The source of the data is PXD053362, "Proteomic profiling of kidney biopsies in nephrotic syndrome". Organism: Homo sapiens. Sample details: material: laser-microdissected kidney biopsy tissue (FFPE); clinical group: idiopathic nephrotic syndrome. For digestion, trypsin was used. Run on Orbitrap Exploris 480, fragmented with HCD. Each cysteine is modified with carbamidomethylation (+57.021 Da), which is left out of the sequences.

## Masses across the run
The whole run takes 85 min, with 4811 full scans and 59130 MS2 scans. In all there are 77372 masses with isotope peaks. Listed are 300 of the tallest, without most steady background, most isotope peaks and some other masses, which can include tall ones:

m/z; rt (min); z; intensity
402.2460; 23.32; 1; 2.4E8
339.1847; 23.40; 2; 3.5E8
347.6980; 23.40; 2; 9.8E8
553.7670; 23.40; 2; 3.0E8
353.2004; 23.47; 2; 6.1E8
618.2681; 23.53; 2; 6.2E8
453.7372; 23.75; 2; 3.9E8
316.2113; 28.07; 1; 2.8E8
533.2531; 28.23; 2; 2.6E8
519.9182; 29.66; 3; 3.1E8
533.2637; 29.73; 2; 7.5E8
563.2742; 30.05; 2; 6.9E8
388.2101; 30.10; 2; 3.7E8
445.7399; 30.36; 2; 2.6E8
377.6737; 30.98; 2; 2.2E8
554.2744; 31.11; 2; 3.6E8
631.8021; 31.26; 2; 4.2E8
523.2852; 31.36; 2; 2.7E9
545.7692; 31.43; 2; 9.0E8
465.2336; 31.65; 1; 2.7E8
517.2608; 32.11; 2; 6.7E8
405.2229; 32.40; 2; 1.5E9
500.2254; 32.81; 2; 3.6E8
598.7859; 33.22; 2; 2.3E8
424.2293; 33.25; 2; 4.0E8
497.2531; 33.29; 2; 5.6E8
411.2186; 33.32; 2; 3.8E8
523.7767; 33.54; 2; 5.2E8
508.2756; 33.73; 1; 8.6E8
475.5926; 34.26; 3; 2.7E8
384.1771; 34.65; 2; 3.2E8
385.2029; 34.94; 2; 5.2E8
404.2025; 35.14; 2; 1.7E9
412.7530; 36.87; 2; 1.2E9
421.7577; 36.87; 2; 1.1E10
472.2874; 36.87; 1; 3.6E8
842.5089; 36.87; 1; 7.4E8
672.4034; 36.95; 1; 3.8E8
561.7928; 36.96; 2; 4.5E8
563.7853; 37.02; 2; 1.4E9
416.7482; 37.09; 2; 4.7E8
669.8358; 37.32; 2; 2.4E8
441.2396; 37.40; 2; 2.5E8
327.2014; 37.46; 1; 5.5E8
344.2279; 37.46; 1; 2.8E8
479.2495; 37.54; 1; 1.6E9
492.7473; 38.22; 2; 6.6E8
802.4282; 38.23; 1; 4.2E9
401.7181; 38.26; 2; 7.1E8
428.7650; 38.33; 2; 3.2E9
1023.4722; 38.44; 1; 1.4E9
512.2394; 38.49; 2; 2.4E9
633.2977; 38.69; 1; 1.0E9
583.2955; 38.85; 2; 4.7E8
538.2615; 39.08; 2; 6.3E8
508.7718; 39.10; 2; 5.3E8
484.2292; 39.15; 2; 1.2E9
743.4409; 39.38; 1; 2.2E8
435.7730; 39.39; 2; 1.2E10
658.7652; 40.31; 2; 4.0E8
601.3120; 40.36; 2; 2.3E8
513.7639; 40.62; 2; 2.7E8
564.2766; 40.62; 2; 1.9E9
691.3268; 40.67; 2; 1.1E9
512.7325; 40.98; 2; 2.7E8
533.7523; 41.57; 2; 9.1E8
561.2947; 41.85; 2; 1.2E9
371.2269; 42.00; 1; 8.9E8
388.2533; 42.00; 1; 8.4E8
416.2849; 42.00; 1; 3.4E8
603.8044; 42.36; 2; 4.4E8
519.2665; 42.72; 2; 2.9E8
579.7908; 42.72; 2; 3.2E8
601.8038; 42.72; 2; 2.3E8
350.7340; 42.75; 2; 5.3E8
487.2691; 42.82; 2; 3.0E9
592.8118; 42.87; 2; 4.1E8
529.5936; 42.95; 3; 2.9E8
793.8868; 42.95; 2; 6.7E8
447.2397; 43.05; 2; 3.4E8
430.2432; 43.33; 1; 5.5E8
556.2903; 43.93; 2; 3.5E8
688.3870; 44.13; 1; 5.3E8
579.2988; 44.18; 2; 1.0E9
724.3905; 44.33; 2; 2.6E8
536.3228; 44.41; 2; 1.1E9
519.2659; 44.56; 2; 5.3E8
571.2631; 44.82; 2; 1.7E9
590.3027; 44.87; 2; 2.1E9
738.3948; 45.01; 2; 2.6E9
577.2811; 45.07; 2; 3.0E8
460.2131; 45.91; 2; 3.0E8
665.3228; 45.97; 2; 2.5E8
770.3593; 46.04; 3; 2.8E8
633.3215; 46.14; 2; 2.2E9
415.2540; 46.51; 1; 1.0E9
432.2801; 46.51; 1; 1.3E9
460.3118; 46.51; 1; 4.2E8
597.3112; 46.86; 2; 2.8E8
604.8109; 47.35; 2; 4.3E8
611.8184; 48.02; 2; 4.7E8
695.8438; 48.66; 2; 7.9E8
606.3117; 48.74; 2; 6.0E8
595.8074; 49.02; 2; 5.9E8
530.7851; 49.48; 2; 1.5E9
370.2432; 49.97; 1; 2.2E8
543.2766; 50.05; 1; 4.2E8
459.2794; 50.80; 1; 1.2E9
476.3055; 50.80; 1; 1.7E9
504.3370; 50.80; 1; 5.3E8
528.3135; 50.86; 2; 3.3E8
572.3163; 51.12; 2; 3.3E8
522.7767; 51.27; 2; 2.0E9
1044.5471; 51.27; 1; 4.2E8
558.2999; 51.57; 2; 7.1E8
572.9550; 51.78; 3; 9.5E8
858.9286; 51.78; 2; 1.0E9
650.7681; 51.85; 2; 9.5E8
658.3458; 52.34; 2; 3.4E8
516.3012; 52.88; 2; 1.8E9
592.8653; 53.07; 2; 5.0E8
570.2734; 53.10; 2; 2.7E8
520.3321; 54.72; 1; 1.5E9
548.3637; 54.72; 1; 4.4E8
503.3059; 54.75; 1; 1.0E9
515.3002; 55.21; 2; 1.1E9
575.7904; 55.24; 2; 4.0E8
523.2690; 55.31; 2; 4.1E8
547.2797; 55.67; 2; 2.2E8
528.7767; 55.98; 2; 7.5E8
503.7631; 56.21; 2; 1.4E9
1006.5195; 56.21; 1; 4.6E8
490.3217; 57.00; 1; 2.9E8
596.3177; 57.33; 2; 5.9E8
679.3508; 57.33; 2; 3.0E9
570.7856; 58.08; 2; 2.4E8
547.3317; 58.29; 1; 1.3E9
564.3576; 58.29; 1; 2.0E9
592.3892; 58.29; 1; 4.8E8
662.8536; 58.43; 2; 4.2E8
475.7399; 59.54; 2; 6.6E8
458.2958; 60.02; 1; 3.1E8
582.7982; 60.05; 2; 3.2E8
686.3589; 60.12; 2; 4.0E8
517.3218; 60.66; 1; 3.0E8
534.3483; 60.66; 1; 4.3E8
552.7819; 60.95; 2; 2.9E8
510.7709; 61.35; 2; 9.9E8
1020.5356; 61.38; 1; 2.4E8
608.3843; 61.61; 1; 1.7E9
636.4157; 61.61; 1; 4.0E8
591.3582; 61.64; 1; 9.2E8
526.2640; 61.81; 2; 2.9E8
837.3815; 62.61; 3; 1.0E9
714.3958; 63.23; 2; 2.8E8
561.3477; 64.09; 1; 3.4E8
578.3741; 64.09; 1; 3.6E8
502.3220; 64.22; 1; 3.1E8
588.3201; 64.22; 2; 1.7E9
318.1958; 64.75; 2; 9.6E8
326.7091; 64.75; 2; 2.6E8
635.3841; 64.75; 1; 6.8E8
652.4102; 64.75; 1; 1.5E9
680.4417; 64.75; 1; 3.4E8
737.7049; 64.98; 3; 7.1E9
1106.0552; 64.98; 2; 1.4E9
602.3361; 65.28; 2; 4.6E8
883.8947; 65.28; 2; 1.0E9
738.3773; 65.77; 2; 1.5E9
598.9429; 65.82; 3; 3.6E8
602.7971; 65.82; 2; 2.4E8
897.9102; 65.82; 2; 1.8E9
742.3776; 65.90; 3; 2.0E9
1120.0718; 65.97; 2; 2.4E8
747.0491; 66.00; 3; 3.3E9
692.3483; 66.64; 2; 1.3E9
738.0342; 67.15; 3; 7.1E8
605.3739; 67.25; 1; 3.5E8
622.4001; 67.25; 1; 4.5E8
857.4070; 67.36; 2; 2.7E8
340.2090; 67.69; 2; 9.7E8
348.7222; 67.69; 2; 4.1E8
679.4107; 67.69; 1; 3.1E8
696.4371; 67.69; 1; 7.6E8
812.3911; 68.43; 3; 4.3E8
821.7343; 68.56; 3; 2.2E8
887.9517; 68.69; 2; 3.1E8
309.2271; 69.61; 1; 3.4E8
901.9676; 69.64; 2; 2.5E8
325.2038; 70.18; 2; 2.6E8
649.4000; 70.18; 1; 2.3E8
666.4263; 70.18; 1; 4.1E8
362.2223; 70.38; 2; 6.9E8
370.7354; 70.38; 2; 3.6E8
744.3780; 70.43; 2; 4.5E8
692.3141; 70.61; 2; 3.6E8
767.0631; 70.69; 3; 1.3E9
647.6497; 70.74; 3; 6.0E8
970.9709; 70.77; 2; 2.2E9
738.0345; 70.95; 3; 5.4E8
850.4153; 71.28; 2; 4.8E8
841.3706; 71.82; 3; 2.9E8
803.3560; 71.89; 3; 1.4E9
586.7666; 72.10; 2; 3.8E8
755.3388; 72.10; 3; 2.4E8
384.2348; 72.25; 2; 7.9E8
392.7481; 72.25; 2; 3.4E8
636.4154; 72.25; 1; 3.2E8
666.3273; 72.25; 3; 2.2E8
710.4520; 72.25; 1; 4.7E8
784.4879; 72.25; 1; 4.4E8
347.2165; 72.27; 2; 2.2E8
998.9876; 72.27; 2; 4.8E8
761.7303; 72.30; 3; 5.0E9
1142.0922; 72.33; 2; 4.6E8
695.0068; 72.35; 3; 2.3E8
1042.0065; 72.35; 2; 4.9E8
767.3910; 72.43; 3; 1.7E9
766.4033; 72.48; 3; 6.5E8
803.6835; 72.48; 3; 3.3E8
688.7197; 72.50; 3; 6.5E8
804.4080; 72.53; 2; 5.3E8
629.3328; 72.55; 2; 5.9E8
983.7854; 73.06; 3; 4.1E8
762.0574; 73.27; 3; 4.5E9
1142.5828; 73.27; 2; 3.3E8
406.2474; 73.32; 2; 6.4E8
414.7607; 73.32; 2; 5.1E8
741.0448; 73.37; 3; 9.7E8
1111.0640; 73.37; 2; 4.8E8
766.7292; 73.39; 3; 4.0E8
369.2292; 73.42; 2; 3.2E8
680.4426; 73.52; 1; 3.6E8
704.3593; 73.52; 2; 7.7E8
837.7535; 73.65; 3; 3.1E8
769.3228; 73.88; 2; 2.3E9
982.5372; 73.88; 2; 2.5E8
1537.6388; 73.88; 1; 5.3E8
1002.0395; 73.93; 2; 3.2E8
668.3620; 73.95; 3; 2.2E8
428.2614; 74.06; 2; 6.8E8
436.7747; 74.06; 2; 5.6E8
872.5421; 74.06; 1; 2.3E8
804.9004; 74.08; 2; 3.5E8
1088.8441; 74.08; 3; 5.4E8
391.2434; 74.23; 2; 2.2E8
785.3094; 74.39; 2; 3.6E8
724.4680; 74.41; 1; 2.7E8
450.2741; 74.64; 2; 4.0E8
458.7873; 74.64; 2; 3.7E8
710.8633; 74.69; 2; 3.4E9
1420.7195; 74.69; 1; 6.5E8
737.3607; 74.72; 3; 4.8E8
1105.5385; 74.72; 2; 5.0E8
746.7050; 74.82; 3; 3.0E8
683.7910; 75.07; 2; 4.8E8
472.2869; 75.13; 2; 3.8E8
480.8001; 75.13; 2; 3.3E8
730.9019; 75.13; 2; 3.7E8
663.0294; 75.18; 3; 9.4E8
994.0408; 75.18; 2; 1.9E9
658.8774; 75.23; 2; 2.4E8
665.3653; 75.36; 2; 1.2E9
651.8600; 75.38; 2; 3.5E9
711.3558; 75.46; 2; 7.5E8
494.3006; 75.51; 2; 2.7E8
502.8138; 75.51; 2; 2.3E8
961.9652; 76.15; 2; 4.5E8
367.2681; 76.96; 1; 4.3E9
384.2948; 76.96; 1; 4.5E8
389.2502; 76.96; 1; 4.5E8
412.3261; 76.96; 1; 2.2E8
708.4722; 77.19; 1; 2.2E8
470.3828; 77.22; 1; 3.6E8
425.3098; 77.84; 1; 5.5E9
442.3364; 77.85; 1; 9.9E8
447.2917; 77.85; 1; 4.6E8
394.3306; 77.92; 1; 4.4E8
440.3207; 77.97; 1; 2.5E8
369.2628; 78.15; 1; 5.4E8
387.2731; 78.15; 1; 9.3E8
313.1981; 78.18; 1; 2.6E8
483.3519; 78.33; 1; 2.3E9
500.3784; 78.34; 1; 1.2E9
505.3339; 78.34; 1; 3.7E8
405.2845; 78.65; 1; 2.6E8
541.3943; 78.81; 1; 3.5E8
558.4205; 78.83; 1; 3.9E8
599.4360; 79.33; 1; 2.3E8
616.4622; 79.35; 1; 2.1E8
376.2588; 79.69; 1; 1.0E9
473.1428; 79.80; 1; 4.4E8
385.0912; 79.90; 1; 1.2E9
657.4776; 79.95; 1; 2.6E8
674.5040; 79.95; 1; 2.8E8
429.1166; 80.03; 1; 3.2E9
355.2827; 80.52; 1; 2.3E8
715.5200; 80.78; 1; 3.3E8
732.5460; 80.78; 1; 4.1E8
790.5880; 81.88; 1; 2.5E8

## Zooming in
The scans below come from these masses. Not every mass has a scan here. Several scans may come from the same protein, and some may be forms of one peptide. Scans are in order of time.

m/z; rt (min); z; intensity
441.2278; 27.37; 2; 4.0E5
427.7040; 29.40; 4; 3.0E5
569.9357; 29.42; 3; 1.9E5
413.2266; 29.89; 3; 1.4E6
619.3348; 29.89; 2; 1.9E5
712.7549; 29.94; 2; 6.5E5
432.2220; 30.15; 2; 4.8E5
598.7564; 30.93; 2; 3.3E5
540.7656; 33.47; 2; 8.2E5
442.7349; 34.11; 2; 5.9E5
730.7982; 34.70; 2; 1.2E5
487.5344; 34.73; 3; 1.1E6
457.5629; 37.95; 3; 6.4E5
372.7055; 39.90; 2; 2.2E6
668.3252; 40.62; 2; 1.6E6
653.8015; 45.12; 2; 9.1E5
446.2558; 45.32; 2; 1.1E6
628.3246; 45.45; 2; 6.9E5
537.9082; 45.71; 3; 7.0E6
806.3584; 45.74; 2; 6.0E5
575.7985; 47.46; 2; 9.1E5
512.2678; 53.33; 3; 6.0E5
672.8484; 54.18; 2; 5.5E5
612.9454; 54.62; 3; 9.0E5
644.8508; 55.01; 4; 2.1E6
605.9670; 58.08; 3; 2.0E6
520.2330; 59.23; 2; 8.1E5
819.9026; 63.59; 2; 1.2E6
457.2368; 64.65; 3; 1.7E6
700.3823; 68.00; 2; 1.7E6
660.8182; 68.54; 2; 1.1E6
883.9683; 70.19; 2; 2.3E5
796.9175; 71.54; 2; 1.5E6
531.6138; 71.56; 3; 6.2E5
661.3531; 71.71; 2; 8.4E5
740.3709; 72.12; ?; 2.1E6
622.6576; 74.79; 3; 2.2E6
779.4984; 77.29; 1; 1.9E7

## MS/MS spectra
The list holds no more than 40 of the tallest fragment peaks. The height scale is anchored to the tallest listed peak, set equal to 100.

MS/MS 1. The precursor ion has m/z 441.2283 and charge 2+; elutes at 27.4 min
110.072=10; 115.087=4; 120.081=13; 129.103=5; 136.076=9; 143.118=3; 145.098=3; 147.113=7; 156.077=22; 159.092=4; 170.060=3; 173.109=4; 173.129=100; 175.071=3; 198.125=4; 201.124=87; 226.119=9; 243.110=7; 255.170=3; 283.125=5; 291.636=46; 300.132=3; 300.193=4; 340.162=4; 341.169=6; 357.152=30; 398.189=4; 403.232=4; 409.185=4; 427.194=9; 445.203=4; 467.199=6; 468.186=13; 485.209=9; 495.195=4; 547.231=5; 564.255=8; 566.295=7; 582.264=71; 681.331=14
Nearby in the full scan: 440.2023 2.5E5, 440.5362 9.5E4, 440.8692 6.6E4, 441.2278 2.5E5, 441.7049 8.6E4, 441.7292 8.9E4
Leading candidate: SIVPQGGSH
Match confidence: 0.99
Protein: Basement membrane-specific heparan sulfate proteoglycan core protein (HSPG2, P98160)
Identified fragments:
110.072  imm. H
156.077  y1
173.129  a2
198.125  int. PQ-CO
201.124  b2
226.119  int. PQ
243.110  y2
283.125  y6-NH3++
291.636  y6++
300.132  y3
300.193  b3
340.162  int. PQGG
341.169  y7++
357.152  y4
427.194  int. PQGGS
467.199  y5-H2O
468.186  y5-NH3
485.209  y5
564.255  y6-H2O
582.264  y6
681.331  y7

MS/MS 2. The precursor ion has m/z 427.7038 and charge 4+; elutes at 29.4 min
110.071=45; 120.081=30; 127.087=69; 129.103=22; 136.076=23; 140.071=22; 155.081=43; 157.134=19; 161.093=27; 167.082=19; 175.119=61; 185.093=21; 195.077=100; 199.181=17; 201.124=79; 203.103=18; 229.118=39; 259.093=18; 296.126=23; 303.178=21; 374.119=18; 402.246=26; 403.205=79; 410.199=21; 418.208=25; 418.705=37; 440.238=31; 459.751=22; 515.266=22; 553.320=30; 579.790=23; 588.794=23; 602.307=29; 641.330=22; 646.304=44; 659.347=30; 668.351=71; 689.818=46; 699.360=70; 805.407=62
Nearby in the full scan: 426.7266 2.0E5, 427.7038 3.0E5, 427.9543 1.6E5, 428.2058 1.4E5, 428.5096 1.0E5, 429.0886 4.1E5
Leading candidate: VETSDEEIHDLHQR
Match confidence: 0.99
Protein: Epoxide hydrolase 1 (EPHX1, P07099)
Identified fragments:
110.071  imm. H
175.119  y1
201.124  a2
229.118  b2
259.093  int. EE
303.178  y2
374.119  int. DEE
403.205  y6++
440.238  y3
459.751  y7++
515.266  y8-H2O++
553.320  y4
579.790  y9-H2O++
588.794  y9++
646.304  y10++
668.351  y5
689.818  y11++
805.407  y6

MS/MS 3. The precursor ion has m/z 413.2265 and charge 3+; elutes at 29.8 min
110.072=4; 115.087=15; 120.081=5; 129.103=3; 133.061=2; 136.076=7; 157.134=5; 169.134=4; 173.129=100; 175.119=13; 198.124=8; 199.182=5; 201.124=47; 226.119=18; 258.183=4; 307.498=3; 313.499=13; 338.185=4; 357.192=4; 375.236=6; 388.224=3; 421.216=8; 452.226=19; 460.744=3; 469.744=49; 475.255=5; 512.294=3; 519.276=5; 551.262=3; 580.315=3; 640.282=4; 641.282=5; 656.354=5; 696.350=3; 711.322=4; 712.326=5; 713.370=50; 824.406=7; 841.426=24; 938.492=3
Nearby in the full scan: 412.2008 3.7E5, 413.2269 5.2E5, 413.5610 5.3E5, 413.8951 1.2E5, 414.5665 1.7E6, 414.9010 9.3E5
Relative to scan 1, this peptide measures about 356.22 Da heavier. Recurring here: that scan's b2. Moved by the same mass: that scan's y1 to 512.294 (y4 here), y3 to 656.354 (y6 here), y4 to 713.370 (y7 here), y5 to 841.426 (y8 here), y6 to 938.492 (y9 here).
Leading candidate: SIVPQGGSHSLR
Match confidence: 0.99
Protein: Basement membrane-specific heparan sulfate proteoglycan core protein (HSPG2, P98160)
Identified fragments:
110.072  imm. H
173.129  a2
175.119  y1
198.124  int. PQ-CO
201.124  b2
226.119  int. PQ
313.499  y9+++
338.185  int. HSL
357.192  y7++
375.236  y3
421.216  y8++
460.744  y9-H2O++
469.744  y9++
512.294  y4
519.276  y10++
656.354  y6
696.350  y7-NH3
713.370  y7
824.406  y8-NH3
841.426  y8
938.492  y9

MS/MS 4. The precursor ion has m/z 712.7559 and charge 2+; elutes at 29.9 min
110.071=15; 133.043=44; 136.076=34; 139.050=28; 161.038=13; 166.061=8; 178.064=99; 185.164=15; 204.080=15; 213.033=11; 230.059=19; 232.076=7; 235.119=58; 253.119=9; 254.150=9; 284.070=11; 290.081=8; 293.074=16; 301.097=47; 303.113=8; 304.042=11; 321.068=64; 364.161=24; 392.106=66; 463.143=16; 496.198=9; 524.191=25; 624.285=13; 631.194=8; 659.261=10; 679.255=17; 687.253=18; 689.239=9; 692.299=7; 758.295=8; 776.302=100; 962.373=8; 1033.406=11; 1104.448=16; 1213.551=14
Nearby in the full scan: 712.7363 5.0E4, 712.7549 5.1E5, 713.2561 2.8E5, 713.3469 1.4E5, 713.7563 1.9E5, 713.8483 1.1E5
Leading candidate: CCAAADPHECYA
Match confidence: 0.99
Protein: Albumin (ALB, P02768)
Identified fragments:
110.071  imm. H
133.043  a1
136.076  imm. Y
204.080  int. CA-CO
232.076  int. CA
235.119  int. PH
253.119  y2
290.081  int. EC
293.074  a2
303.113  int. CAA
321.068  b2
364.161  int. PHE
392.106  b3
463.143  b4
524.191  int. PHEC
631.194  b6-H2O
679.255  y5
687.253  int. PHECY
758.295  y6-H2O
776.302  y6
962.373  y8
1033.406  y9
1104.448  y10

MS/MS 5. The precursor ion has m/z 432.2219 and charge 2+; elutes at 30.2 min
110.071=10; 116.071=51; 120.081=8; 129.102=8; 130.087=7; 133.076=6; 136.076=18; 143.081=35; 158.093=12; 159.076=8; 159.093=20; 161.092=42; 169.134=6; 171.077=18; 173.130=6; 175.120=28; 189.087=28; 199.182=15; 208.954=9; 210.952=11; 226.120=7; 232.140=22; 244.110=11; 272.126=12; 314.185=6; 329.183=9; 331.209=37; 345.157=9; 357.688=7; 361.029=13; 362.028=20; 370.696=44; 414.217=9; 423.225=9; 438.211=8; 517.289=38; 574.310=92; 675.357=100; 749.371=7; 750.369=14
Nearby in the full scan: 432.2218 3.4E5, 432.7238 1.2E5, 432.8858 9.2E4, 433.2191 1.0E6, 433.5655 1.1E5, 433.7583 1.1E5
Leading candidate: STTGWVGR
Match confidence: 0.99
Protein: Dipeptidyl peptidase 4 (DPP4, P27487)
Identified fragments:
158.093  y1-NH3
159.076  int. TG
159.093  imm. W
161.092  a2
171.077  b2-H2O
175.120  y1
189.087  b2
232.140  y2
244.110  int. GW
272.126  b3-H2O
314.185  y3-NH3
331.209  y3
345.157  int. TGW
517.289  y4
574.310  y5
675.357  y6

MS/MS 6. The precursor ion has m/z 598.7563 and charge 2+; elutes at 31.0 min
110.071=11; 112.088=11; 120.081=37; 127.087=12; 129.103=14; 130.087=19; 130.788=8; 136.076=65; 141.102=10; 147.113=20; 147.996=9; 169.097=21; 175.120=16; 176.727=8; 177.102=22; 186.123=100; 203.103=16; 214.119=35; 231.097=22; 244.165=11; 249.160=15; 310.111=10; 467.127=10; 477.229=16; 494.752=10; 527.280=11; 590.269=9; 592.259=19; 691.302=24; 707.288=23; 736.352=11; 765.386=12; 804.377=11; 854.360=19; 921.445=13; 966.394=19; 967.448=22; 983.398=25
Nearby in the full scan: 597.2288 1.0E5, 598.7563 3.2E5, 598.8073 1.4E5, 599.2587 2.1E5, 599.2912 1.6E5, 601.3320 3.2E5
Leading candidate: NVEFDDSQDK
Match confidence: 0.99
Protein: Carbonic anhydrase 2 (CA2, P00918)
Identified fragments:
120.081  imm. F
129.103  y1-H2O
130.087  y1-NH3
147.113  y1
186.123  a2
214.119  b2
477.229  y4
592.259  y5
707.288  y6
854.360  y7
983.398  y8

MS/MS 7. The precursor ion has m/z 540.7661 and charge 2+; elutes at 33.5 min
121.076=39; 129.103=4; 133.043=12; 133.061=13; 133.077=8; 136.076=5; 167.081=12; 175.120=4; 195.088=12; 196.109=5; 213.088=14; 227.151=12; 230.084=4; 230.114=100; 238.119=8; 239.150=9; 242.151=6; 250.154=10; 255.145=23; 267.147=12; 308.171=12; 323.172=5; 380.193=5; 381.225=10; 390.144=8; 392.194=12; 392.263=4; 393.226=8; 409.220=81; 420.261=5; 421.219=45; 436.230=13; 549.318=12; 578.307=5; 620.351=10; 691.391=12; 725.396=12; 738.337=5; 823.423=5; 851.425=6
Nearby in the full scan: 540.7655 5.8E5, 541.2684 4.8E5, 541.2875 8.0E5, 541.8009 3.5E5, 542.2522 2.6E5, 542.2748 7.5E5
Leading candidate: GHLQIAACPN
Match confidence: 0.99
Protein: Superoxide dismutase [Mn], mitochondrial (SOD2, P04179)
Identified fragments:
133.043  imm. C(cam)
133.061  y1
195.088  b2
213.088  y2-NH3
230.114  y2
308.171  b3
390.144  y3
436.230  b4
549.318  b5
620.351  b6
691.391  b7
823.423  a8
851.425  b8

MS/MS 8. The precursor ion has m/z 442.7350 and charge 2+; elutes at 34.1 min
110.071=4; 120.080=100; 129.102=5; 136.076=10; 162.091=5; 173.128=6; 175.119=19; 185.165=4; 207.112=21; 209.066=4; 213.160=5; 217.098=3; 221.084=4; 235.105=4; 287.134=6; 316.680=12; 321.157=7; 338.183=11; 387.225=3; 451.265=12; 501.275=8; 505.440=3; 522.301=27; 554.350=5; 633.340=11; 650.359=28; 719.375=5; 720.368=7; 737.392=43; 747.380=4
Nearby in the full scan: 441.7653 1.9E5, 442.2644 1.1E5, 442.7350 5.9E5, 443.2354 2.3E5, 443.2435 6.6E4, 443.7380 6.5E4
Leading candidate: FSQAIYR
Match confidence: 0.99
Protein: Cadherin-16 (CDH16, O75309)
Identified fragments:
120.080  imm. F
136.076  imm. Y
175.119  y1
207.112  a2
217.098  b2-H2O
235.105  b2
287.134  int. SQA
321.157  y2-NH3
338.183  y2
451.265  y3
522.301  y4
633.340  y5-NH3
650.359  y5
719.375  y6-H2O
720.368  y6-NH3
737.392  y6

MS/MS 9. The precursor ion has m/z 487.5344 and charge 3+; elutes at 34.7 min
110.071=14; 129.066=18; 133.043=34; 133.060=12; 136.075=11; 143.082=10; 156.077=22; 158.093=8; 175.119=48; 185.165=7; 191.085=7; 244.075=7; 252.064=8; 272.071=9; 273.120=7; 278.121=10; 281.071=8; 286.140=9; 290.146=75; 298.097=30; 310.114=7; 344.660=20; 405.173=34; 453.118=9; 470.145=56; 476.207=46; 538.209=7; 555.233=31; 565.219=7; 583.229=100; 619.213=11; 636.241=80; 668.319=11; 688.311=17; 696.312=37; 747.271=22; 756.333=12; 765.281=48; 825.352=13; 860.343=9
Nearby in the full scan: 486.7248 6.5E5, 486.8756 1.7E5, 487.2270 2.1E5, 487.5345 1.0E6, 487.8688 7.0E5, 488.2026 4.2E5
Leading candidate: CHGDLLECADDR
Match confidence: 0.99
Protein: Albumin (ALB, P02768)
Identified fragments:
110.071  imm. H
133.043  a1
158.093  y1-NH3
175.119  y1
273.120  y2-NH3
286.140  int. GDL
290.146  y2
298.097  b2
310.114  y5-NH3++
405.173  y3
470.145  b4
476.207  y4
555.233  a5
565.219  b5-H2O
583.229  b5
619.213  y5-NH3
636.241  y5
668.319  a6
696.312  b6
747.271  y6-H2O
765.281  y6
825.352  b7

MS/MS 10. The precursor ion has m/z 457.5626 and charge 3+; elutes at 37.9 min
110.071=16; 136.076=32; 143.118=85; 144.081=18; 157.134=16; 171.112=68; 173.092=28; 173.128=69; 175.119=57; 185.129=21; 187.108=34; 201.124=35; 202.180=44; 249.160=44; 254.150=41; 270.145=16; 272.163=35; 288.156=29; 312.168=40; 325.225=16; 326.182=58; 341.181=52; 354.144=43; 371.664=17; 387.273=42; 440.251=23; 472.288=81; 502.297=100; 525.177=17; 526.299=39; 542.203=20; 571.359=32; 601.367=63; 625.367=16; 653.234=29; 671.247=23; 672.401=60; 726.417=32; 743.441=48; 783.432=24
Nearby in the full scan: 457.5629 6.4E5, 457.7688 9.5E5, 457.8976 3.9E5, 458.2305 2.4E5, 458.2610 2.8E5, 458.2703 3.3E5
Leading candidate: EEHM(+15.99)QVVDLVR
Match confidence: 0.99
Protein: Na(+)/H(+) exchange regulatory cofactor NHE-RF3 (PDZK1, Q5T2W1)
Identified fragments:
110.071  imm. H
175.119  y1
387.273  y3
502.297  y4
525.177  b4-H2O
542.203  int. EHM(+15.99)Q
601.367  y5
653.234  b5-H2O
671.247  b5

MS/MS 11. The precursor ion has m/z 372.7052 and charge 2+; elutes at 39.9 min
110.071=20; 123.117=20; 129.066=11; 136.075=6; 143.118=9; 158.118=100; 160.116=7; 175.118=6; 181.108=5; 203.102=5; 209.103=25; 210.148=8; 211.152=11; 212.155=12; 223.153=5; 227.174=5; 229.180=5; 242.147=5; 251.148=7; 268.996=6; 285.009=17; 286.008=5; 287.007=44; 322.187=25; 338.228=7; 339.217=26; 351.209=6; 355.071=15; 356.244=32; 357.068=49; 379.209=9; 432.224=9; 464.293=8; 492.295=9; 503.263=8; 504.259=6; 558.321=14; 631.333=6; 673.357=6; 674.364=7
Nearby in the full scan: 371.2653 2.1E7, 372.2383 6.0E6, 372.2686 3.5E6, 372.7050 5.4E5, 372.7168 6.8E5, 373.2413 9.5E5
Leading candidate: AGIAHLY
Match confidence: 0.55
Protein: Fructose-1,6-bisphosphatase 1 (FBP1, P09467) (or a close relative), if the peptide is right
Identified fragments:
110.071  imm. H
129.066  b2
136.075  imm. Y
242.147  b3
432.224  y3
503.263  y4
673.357  y6

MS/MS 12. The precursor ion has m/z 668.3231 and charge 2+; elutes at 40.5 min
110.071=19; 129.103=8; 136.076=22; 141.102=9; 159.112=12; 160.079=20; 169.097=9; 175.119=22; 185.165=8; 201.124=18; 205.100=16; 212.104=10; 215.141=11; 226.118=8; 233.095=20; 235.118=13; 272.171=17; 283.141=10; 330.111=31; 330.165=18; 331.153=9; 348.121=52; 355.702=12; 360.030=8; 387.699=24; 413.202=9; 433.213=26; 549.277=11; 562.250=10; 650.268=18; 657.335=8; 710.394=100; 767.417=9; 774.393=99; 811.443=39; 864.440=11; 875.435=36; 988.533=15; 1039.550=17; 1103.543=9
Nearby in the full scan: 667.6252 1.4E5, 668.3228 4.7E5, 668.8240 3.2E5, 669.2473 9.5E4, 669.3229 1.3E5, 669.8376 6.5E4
Leading candidate: MTDITPQGVAM(+15.99)R
Match confidence: 0.95
Protein: Na(+)/H(+) exchange regulatory cofactor NHE-RF3 (PDZK1, Q5T2W1) (or a close relative)
Identified fragments:
175.119  y1
205.100  a2
226.118  int. PQ
233.095  b2
283.141  int. PQG
330.111  b3-H2O
330.165  int. TDI
348.121  b3
355.702  y7-CH4SO++
387.699  y7++
549.277  y5
562.250  b5
710.394  y7-CH4SO
774.393  y7
811.443  y8-CH4SO
875.435  y8
988.533  y9
1039.550  y10-CH4SO
1103.543  y10

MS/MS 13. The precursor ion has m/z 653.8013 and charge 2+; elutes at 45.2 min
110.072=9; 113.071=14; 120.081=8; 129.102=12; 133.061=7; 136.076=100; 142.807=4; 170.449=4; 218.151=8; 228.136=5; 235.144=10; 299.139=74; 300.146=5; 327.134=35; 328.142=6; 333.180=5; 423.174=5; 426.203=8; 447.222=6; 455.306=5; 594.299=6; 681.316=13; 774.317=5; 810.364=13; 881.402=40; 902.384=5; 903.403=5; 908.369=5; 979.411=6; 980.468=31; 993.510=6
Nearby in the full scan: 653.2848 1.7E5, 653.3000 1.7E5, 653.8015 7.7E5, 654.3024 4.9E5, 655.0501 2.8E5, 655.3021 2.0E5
Leading candidate: YYVAESFNDAK
Match confidence: 0.99
Protein: Phenylalanine-4-hydroxylase (PAH, P00439)
Identified fragments:
120.081  imm. F
129.102  y1-H2O
136.076  imm. Y
218.151  y2
299.139  a2
327.134  b2
333.180  y3
426.203  b3
447.222  y4
681.316  y6
810.364  y7
881.402  y8
980.468  y9

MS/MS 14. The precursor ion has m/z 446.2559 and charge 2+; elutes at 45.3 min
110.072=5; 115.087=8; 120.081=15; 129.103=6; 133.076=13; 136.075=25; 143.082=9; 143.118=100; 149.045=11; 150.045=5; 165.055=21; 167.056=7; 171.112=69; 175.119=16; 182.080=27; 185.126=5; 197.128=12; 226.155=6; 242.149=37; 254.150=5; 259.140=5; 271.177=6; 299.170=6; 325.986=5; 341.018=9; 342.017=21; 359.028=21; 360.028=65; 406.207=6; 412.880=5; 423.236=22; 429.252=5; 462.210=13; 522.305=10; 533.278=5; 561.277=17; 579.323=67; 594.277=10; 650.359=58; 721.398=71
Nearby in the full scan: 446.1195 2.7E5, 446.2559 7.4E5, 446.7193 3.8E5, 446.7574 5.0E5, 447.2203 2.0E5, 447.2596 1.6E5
Leading candidate: GLAAGVFTR
Match confidence: 0.99
Protein: 4-trimethylaminobutyraldehyde dehydrogenase (ALDH9A1, P49189)
Identified fragments:
115.087  int. AA-CO
120.081  imm. F
143.082  int. AA
143.118  a2
171.112  b2
175.119  y1
185.126  int. LA
242.149  b3
259.140  y2-NH3
299.170  int. AAGV
406.207  y3-NH3
423.236  y3
522.305  y4
579.323  y5
650.359  y6
721.398  y7

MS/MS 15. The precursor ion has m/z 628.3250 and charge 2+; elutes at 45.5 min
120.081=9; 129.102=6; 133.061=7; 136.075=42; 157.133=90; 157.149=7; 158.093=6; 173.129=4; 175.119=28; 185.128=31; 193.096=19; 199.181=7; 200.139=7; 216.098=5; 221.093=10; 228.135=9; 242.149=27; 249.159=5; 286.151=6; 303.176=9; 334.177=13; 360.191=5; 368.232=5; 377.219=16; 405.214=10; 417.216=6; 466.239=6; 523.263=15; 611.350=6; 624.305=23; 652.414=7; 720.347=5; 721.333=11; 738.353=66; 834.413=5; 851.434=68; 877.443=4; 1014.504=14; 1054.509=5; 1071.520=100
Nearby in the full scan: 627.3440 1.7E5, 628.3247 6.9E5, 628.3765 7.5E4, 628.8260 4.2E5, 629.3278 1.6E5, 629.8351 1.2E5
Leading candidate: AIGYLNTGYQR
Match confidence: 0.99
Protein: Alpha-2-macroglobulin (A2M, P01023)
Identified fragments:
136.075  imm. Y
157.133  a2
158.093  y1-NH3
175.119  y1
185.128  b2
193.096  int. GY-CO
200.139  int. LN-CO
216.098  int. NT
221.093  int. GY
228.135  int. LN
242.149  b3
286.151  y2-NH3
303.176  y2
334.177  int. IGY
377.219  a4
405.214  b4
417.216  y7-H2O++
466.239  y3
523.263  y4
624.305  y5
720.347  y6-H2O
721.333  y6-NH3
738.353  y6
834.413  y7-NH3
851.434  y7
1014.504  y8
1054.509  y9-NH3
1071.520  y9

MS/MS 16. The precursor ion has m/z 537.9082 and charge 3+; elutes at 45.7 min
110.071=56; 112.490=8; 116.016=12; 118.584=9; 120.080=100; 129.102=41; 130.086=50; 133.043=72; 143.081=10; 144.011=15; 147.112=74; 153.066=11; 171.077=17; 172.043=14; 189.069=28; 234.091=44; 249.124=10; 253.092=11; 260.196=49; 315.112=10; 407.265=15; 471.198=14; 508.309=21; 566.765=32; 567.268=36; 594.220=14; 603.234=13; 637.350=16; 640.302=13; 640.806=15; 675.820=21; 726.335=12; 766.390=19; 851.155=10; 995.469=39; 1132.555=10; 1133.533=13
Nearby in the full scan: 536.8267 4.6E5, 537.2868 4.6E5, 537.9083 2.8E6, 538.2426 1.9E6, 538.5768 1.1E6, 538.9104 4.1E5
Leading candidate: CTAFHDNEETFLK
Match confidence: 0.99
Protein: Albumin (ALB, P02768)
Identified fragments:
110.071  imm. H
120.080  imm. F
129.102  y1-H2O
130.086  y1-NH3
133.043  a1
147.112  y1
234.091  a2
249.124  int. TF
253.092  int. HD
260.196  y2
315.112  b3-H2O
407.265  y3
471.198  int. AFHD
508.309  y4
566.765  y9++
567.268  y9++ isotope
594.220  b10-H2O++
603.234  b10++
637.350  y5
640.302  y10++
640.806  y10++ isotope
675.820  y11++
726.335  y12++
766.390  y6
995.469  y8

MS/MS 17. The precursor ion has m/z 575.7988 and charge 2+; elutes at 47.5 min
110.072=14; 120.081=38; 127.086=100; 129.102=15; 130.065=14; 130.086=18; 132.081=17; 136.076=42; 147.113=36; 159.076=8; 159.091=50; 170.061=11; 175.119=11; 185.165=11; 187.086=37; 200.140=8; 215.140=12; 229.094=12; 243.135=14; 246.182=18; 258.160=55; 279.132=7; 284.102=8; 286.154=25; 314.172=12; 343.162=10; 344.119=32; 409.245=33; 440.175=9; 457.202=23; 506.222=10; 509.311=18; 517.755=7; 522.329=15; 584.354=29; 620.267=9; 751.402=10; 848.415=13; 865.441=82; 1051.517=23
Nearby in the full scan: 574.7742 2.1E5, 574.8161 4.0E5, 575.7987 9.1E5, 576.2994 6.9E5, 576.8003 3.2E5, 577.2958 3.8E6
Leading candidate: VWNNDIYVK
Match confidence: 0.99
Protein: Dipeptidyl peptidase 4 (DPP4, P27487)
Identified fragments:
129.102  y1-H2O
130.086  y1-NH3
136.076  imm. Y
147.113  y1
159.091  imm. W
229.094  int. NN
246.182  y2
258.160  a2
286.154  b2
343.162  int. NDI
344.119  int. NND
409.245  y3
457.202  int. NNDI
506.222  int. NDIY
517.755  y8-NH3++
522.329  y4
751.402  y6
848.415  y7-NH3
865.441  y7
1051.517  y8

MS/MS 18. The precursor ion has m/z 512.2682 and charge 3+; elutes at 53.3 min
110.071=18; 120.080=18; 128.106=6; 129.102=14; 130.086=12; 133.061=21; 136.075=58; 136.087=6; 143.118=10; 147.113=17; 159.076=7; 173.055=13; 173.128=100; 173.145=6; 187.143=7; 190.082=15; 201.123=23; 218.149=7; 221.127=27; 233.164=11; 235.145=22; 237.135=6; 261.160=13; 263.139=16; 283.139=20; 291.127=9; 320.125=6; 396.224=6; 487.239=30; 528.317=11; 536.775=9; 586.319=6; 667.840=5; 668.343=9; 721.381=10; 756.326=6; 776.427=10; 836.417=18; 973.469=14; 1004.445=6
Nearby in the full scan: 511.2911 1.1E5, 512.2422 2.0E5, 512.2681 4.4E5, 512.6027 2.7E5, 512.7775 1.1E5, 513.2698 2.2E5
Leading candidate: TVYVVHDGFEGLAK
Match confidence: 0.99
Protein: ATP-dependent 6-phosphofructokinase, liver type (PFKL, P17858)
Identified fragments:
110.071  imm. H
120.080  imm. F
129.102  y1-H2O
130.086  y1-NH3
136.075  imm. Y
147.113  y1
173.055  int. DG
173.128  a2
201.123  b2
218.149  y2
235.145  int. VY-CO
237.135  int. VH
263.139  int. VY
320.125  int. DGF
487.239  y9++
536.775  y10++
667.840  y12++
721.381  y7
836.417  y8
973.469  y9

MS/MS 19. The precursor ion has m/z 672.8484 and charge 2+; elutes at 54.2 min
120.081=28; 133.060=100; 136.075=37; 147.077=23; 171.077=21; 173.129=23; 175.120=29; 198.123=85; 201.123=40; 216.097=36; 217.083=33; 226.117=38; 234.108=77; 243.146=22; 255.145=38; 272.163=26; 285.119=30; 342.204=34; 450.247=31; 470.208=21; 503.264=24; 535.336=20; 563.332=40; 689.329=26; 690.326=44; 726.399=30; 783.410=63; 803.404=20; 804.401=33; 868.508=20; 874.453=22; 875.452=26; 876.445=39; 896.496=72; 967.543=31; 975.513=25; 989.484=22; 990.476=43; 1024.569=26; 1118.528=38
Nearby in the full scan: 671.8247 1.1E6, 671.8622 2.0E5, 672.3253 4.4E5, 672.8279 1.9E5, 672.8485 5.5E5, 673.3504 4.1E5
Leading candidate: AGIAHLYGIAGSTN
Match confidence: 0.99
Protein: Fructose-1,6-bisphosphatase 1 (FBP1, P09467)
Identified fragments:
133.060  y1
136.075  imm. Y
216.097  y2-H2O
217.083  y2-NH3
234.108  y2
450.247  b5
535.336  a6
563.332  b6
726.399  b7
783.410  b8
868.508  a9
896.496  b9
967.543  b10
1024.569  b11

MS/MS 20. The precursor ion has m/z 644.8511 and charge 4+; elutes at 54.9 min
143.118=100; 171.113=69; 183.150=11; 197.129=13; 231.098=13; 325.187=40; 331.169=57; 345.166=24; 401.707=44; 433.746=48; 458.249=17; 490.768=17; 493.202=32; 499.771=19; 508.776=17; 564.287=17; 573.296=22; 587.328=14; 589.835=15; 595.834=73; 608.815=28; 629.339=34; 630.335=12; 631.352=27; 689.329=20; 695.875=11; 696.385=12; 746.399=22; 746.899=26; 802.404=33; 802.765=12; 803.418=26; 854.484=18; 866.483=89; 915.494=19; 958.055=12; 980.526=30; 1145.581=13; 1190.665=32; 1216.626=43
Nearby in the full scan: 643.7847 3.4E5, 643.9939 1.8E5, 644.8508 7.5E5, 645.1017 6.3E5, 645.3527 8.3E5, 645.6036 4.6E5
Leading candidate: no confident match

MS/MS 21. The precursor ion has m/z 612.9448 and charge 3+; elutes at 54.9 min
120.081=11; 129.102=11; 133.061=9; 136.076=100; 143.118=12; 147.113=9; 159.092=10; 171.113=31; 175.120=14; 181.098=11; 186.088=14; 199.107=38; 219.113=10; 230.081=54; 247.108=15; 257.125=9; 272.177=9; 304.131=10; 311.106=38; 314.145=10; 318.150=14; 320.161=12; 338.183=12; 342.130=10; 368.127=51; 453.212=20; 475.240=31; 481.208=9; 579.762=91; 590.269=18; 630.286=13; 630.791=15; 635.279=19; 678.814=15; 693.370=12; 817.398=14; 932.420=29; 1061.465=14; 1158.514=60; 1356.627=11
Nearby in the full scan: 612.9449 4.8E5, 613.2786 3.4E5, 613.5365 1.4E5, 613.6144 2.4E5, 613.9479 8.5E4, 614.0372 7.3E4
Leading candidate: YM(+15.99)GLPTPEDNLDHYR
Match confidence: 0.99
Protein: Dipeptidyl peptidase 4 (DPP4, P27487)
Identified fragments:
136.076  imm. Y
143.118  int. GL-CO
171.113  int. GL
175.120  y1
181.098  int. PT-H2O
199.107  int. PT
247.108  b2-CH4SO
304.131  b3-CH4SO
311.106  b2
318.150  int. M(+15.99)GL
338.183  y2
342.130  int. PED
368.127  b3
475.240  y3
481.208  b4
579.762  y9++
590.269  y4
630.286  y10++
630.791  y10++ isotope
678.814  y11++
817.398  y6
932.420  y7
1061.465  y8
1158.514  y9
1356.627  y11

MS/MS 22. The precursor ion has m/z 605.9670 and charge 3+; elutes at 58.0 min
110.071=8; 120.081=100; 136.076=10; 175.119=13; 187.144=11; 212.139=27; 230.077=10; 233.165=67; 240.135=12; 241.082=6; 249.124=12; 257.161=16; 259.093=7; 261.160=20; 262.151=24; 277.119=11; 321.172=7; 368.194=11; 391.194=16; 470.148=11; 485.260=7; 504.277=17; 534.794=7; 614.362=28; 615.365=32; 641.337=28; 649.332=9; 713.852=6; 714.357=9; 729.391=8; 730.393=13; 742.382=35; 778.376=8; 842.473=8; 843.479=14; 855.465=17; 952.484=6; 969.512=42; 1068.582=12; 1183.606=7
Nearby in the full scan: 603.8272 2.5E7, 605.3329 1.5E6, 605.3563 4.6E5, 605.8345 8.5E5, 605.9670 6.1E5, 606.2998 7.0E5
Leading candidate: LFEENDVNLTHIESR
Match confidence: 0.99
Protein: Phenylalanine-4-hydroxylase (PAH, P00439)
Identified fragments:
110.071  imm. H
120.081  imm. F
175.119  y1
230.077  int. ND
233.165  a2
241.082  int. EE-H2O
249.124  int. FE-CO
259.093  int. EE
261.160  b2
262.151  y2
277.119  int. FE
321.172  y5++
391.194  y3
485.260  y8++
504.277  y4
534.794  y9++
641.337  y5
649.332  y11++
713.852  y12++
714.357  y12++ isotope
742.382  y6
778.376  y13++
855.465  y7
952.484  y8-NH3
969.512  y8
1068.582  y9
1183.606  y10

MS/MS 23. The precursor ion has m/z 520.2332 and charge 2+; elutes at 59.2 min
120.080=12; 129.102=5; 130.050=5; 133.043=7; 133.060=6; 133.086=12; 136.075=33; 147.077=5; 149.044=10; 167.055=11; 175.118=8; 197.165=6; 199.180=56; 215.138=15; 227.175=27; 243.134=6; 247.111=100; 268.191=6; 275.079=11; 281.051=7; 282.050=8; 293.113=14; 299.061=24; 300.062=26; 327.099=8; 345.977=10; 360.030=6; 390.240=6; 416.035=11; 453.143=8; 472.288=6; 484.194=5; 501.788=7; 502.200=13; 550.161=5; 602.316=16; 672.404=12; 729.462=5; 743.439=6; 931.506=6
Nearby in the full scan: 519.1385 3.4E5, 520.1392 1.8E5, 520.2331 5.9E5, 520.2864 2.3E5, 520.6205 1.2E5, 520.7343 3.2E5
Leading candidate: none found

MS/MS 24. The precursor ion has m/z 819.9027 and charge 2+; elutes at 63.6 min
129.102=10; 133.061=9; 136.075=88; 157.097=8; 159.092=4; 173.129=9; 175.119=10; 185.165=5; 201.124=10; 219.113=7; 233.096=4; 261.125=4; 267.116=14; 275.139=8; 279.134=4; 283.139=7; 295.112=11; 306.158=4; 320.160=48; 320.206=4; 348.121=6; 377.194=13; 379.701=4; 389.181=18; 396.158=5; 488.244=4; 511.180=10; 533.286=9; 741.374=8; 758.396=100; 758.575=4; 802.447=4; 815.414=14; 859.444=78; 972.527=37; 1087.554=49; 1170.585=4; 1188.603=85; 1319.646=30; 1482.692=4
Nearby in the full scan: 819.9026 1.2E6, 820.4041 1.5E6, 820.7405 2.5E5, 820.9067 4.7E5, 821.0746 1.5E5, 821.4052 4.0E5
Leading candidate: GVYMTDITPQGVAMR
Match confidence: 0.99
Protein: Na(+)/H(+) exchange regulatory cofactor NHE-RF3 (PDZK1, Q5T2W1) (or a close relative)
Identified fragments:
129.102  a2
136.075  imm. Y
157.097  b2
175.119  y1
233.096  int. MT
267.116  int. YM-CO
283.139  int. PQG
295.112  int. YM
306.158  y2
320.160  b3
348.121  int. MTD
377.194  y3
379.701  y7++
396.158  int. YMT
533.286  y5
741.374  y7-NH3
758.396  y7
859.444  y8
972.527  y9
1087.554  y10
1170.585  y11-H2O
1188.603  y11
1319.646  y12

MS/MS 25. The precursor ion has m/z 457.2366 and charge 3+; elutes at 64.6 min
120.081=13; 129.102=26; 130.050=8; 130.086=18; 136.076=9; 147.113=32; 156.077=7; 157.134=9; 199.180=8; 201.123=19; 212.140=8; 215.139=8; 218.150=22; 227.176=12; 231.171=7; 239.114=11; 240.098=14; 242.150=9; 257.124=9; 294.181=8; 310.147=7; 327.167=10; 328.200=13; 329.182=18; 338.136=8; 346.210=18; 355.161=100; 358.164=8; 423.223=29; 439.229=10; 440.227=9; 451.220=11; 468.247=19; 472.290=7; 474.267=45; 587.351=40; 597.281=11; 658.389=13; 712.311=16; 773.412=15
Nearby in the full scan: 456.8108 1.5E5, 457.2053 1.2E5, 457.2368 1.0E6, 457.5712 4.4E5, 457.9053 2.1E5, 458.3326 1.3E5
Leading candidate: QVTIQSSGTFSSK
Match confidence: 0.70
Protein: Alpha-2-macroglobulin (A2M, P01023), if the peptide is right
Identified fragments:
120.081  imm. F
129.102  y1-H2O
130.086  y1-NH3
147.113  y1
329.182  b3
451.220  y4-NH3
468.247  y4

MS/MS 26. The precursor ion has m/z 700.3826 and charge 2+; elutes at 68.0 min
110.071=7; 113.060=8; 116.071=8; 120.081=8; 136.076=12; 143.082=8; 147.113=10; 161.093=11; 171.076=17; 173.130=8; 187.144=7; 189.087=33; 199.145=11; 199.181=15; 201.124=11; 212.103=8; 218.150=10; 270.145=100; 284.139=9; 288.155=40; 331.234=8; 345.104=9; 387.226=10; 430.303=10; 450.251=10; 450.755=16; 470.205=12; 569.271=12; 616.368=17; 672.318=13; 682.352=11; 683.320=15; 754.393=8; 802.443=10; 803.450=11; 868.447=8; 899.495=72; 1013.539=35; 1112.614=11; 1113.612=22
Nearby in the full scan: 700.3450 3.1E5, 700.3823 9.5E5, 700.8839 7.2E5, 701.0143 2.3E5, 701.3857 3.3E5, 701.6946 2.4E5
Leading candidate: STVVNPWGEVLAK
Match confidence: 0.99
Protein: Omega-amidase NIT2 (NIT2, Q9NQR4)
Identified fragments:
147.113  y1
161.093  a2
171.076  b2-H2O
189.087  b2
199.145  int. VV
201.124  y2-NH3
212.103  int. NP
218.150  y2
270.145  b3-H2O
284.139  int. PW
288.155  b3
331.234  y3
387.226  b4
430.303  y4
450.251  y8++
470.205  int. PWGE
569.271  int. PWGEV
616.368  y6
682.352  int. PWGEVL
802.443  y7
899.495  y8
1013.539  y9
1112.614  y10

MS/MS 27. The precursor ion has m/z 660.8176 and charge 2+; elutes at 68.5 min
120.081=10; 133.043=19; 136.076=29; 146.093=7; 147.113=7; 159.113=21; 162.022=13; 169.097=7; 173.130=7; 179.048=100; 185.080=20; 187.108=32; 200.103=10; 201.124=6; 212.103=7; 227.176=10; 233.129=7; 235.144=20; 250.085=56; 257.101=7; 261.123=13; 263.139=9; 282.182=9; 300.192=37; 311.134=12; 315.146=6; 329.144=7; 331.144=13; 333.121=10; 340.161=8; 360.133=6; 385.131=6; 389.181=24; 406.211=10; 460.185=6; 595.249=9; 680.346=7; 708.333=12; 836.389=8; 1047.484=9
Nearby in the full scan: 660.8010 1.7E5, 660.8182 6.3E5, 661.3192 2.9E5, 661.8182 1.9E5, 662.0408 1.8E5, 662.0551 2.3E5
Leading candidate: SVLLCGIEAQAC
Match confidence: 0.75
Protein: Isochorismatase domain-containing protein 2 (ISOC2, Q96AB3), if the peptide is right
Identified fragments:
133.043  imm. C(cam)
159.113  a2
169.097  b2-H2O
179.048  y1
187.108  b2
200.103  int. AQ
227.176  int. LL
250.085  y2
282.182  b3-H2O
300.192  b3
311.134  int. EAQ-H2O
329.144  int. EAQ
331.144  int. LCG
360.133  y3-H2O
460.185  int. CGIE

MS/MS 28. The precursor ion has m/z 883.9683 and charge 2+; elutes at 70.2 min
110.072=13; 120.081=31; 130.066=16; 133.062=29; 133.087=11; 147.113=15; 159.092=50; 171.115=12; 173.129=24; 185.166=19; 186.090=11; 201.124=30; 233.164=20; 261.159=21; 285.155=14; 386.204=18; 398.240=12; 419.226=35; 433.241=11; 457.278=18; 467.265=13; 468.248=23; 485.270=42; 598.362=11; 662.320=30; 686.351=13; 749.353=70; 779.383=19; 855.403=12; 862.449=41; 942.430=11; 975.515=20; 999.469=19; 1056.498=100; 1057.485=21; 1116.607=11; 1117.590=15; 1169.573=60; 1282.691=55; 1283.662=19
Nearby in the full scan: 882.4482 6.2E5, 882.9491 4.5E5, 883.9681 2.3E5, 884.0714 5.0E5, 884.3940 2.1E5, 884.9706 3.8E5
Leading candidate: SLANVILGGYGTTSTAGGK
Match confidence: 0.99
Protein: NAD(P) transhydrogenase, mitochondrial (NNT, Q13423)
Identified fragments:
147.113  y1
171.115  int. LG
173.129  a2
186.090  int. AN
201.124  b2
261.159  y3
285.155  int. ANV
386.204  b4
398.240  int. LANV
433.241  y5
457.278  a5
467.265  b5-H2O
468.248  b5-NH3
485.270  b5
598.362  b6
779.383  y9
999.469  y11
1056.498  y12
1169.573  y13

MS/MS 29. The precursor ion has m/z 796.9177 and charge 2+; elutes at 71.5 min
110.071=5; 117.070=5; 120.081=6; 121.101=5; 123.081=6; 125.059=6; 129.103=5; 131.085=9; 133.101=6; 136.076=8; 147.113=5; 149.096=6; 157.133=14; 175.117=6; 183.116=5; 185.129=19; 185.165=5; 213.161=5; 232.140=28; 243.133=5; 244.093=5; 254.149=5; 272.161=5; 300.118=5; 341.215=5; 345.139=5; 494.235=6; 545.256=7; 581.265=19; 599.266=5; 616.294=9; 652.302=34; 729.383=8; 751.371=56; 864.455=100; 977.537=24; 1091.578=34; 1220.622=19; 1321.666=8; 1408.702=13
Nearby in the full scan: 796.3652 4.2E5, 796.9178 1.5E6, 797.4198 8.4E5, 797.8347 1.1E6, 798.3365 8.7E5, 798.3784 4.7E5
Leading candidate: LASTENIIVASFDGR
Match confidence: 0.99
Protein: Dipeptidyl peptidase 4 (DPP4, P27487)
Identified fragments:
120.081  imm. F
157.133  a2
175.117  y1
185.129  b2
185.165  int. IV-CO
213.161  int. IV
232.140  y2
244.093  int. EN
254.149  b3-H2O
272.161  b3
341.215  int. NII
345.139  int. TEN
494.235  y4
581.265  y5
599.266  b6-NH3
616.294  b6
652.302  y6
729.383  b7
751.371  y7
864.455  y8
977.537  y9
1091.578  y10
1220.622  y11
1321.666  y12
1408.702  y13

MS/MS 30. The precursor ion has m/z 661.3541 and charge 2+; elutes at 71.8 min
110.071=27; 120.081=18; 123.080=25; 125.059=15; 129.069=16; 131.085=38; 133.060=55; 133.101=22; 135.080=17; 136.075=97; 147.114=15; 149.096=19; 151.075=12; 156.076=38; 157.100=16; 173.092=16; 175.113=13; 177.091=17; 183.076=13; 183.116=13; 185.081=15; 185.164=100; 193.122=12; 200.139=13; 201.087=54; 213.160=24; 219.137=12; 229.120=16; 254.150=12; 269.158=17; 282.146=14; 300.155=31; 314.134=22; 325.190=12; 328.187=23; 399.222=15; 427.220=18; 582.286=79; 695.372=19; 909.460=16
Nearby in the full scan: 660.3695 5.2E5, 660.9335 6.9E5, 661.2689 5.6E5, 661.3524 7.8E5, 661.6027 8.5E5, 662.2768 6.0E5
Leading candidate: EAVLDVIPTDIH
Match confidence: 0.99
Protein: Fructose-1,6-bisphosphatase 1 (FBP1, P09467)
Identified fragments:
110.071  imm. H
156.076  y1
173.092  a2
183.076  b2-H2O
201.087  b2
269.158  y2
282.146  b3-H2O
300.155  b3
314.134  int. PTD
328.187  int. VLD
399.222  int. AVLD
427.220  int. IPTD
582.286  y5
695.372  y6
909.460  y8

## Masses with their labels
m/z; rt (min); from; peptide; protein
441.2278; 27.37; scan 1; SIVPQGGSH; HSPG2
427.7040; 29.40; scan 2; VETSDEEIHDLHQR; EPHX1
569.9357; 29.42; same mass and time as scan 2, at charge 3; VETSDEEIHDLHQR; EPHX1
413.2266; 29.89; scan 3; SIVPQGGSHSLR; HSPG2
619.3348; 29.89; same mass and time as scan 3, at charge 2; SIVPQGGSHSLR; HSPG2
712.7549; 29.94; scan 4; CCAAADPHECYA; ALB
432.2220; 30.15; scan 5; STTGWVGR; DPP4
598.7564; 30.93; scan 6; NVEFDDSQDK; CA2
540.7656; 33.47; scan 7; GHLQIAACPN; SOD2
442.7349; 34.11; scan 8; FSQAIYR; CDH16
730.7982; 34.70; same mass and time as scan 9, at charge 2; CHGDLLECADDR; ALB
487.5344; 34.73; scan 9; CHGDLLECADDR; ALB
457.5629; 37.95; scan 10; EEHM(+15.99)QVVDLVR; PDZK1
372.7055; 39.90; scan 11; AGIAHLY (uncertain); FBP1 (or a close relative), if the peptide is right
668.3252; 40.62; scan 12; MTDITPQGVAM(+15.99)R; PDZK1 (or a close relative)
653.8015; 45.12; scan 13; YYVAESFNDAK; PAH
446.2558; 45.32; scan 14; GLAAGVFTR; ALDH9A1
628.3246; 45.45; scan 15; AIGYLNTGYQR; A2M
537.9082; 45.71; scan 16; CTAFHDNEETFLK; ALB
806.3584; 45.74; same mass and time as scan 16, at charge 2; CTAFHDNEETFLK; ALB
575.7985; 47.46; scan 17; VWNNDIYVK; DPP4
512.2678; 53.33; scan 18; TVYVVHDGFEGLAK; PFKL
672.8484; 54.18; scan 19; AGIAHLYGIAGSTN; FBP1
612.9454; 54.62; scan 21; YM(+15.99)GLPTPEDNLDHYR; DPP4
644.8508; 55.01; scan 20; not assigned; -
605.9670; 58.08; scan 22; LFEENDVNLTHIESR; PAH
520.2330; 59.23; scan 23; not assigned; -
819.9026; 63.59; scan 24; GVYMTDITPQGVAMR; PDZK1 (or a close relative)
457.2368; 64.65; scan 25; QVTIQSSGTFSSK (uncertain); A2M, if the peptide is right
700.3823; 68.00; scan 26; STVVNPWGEVLAK; NIT2
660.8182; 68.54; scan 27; SVLLCGIEAQAC (uncertain); ISOC2, if the peptide is right
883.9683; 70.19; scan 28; SLANVILGGYGTTSTAGGK; NNT
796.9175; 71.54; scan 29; LASTENIIVASFDGR; DPP4
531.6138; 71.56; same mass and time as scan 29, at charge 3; LASTENIIVASFDGR; DPP4
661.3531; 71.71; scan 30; EAVLDVIPTDIH; FBP1
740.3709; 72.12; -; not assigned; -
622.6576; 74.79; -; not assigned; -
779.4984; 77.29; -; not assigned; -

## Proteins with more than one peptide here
- Scans 1 and 3: 2 peptides of Basement membrane-specific heparan sulfate proteoglycan core protein (HSPG2, P98160). These scans cover residues 1686-1697 of its 4391 residues.
- Scans 4, 9 and 16: 3 peptides of Albumin (ALB, P02768). These scans cover residues 148-160, 270-281 and 384-395 of its 609 residues.
- Scans 5, 17, 21 and 29: 4 peptides of Dipeptidyl peptidase 4 (DPP4, P27487). These scans cover residues 167-175, 349-356, 567-581 and 670-684 of its 766 residues.
- Scans 10, 12 and 24: 3 peptides of Na(+)/H(+) exchange regulatory cofactor NHE-RF3 (PDZK1, Q5T2W1). These scans cover residues 66-76 and 157-171 of its 519 residues. 2 of the peptides could also come from a close relative.
- Scans 13 and 22: 2 peptides of Phenylalanine-4-hydroxylase (PAH, P00439). These scans cover residues 54-68 and 386-396 of its 452 residues.
- Scans 19 and 30: 2 peptides of Fructose-1,6-bisphosphatase 1 (FBP1, P09467). These scans cover residues 52-65 and 301-312 of its 338 residues. Scan 11 may belong here too.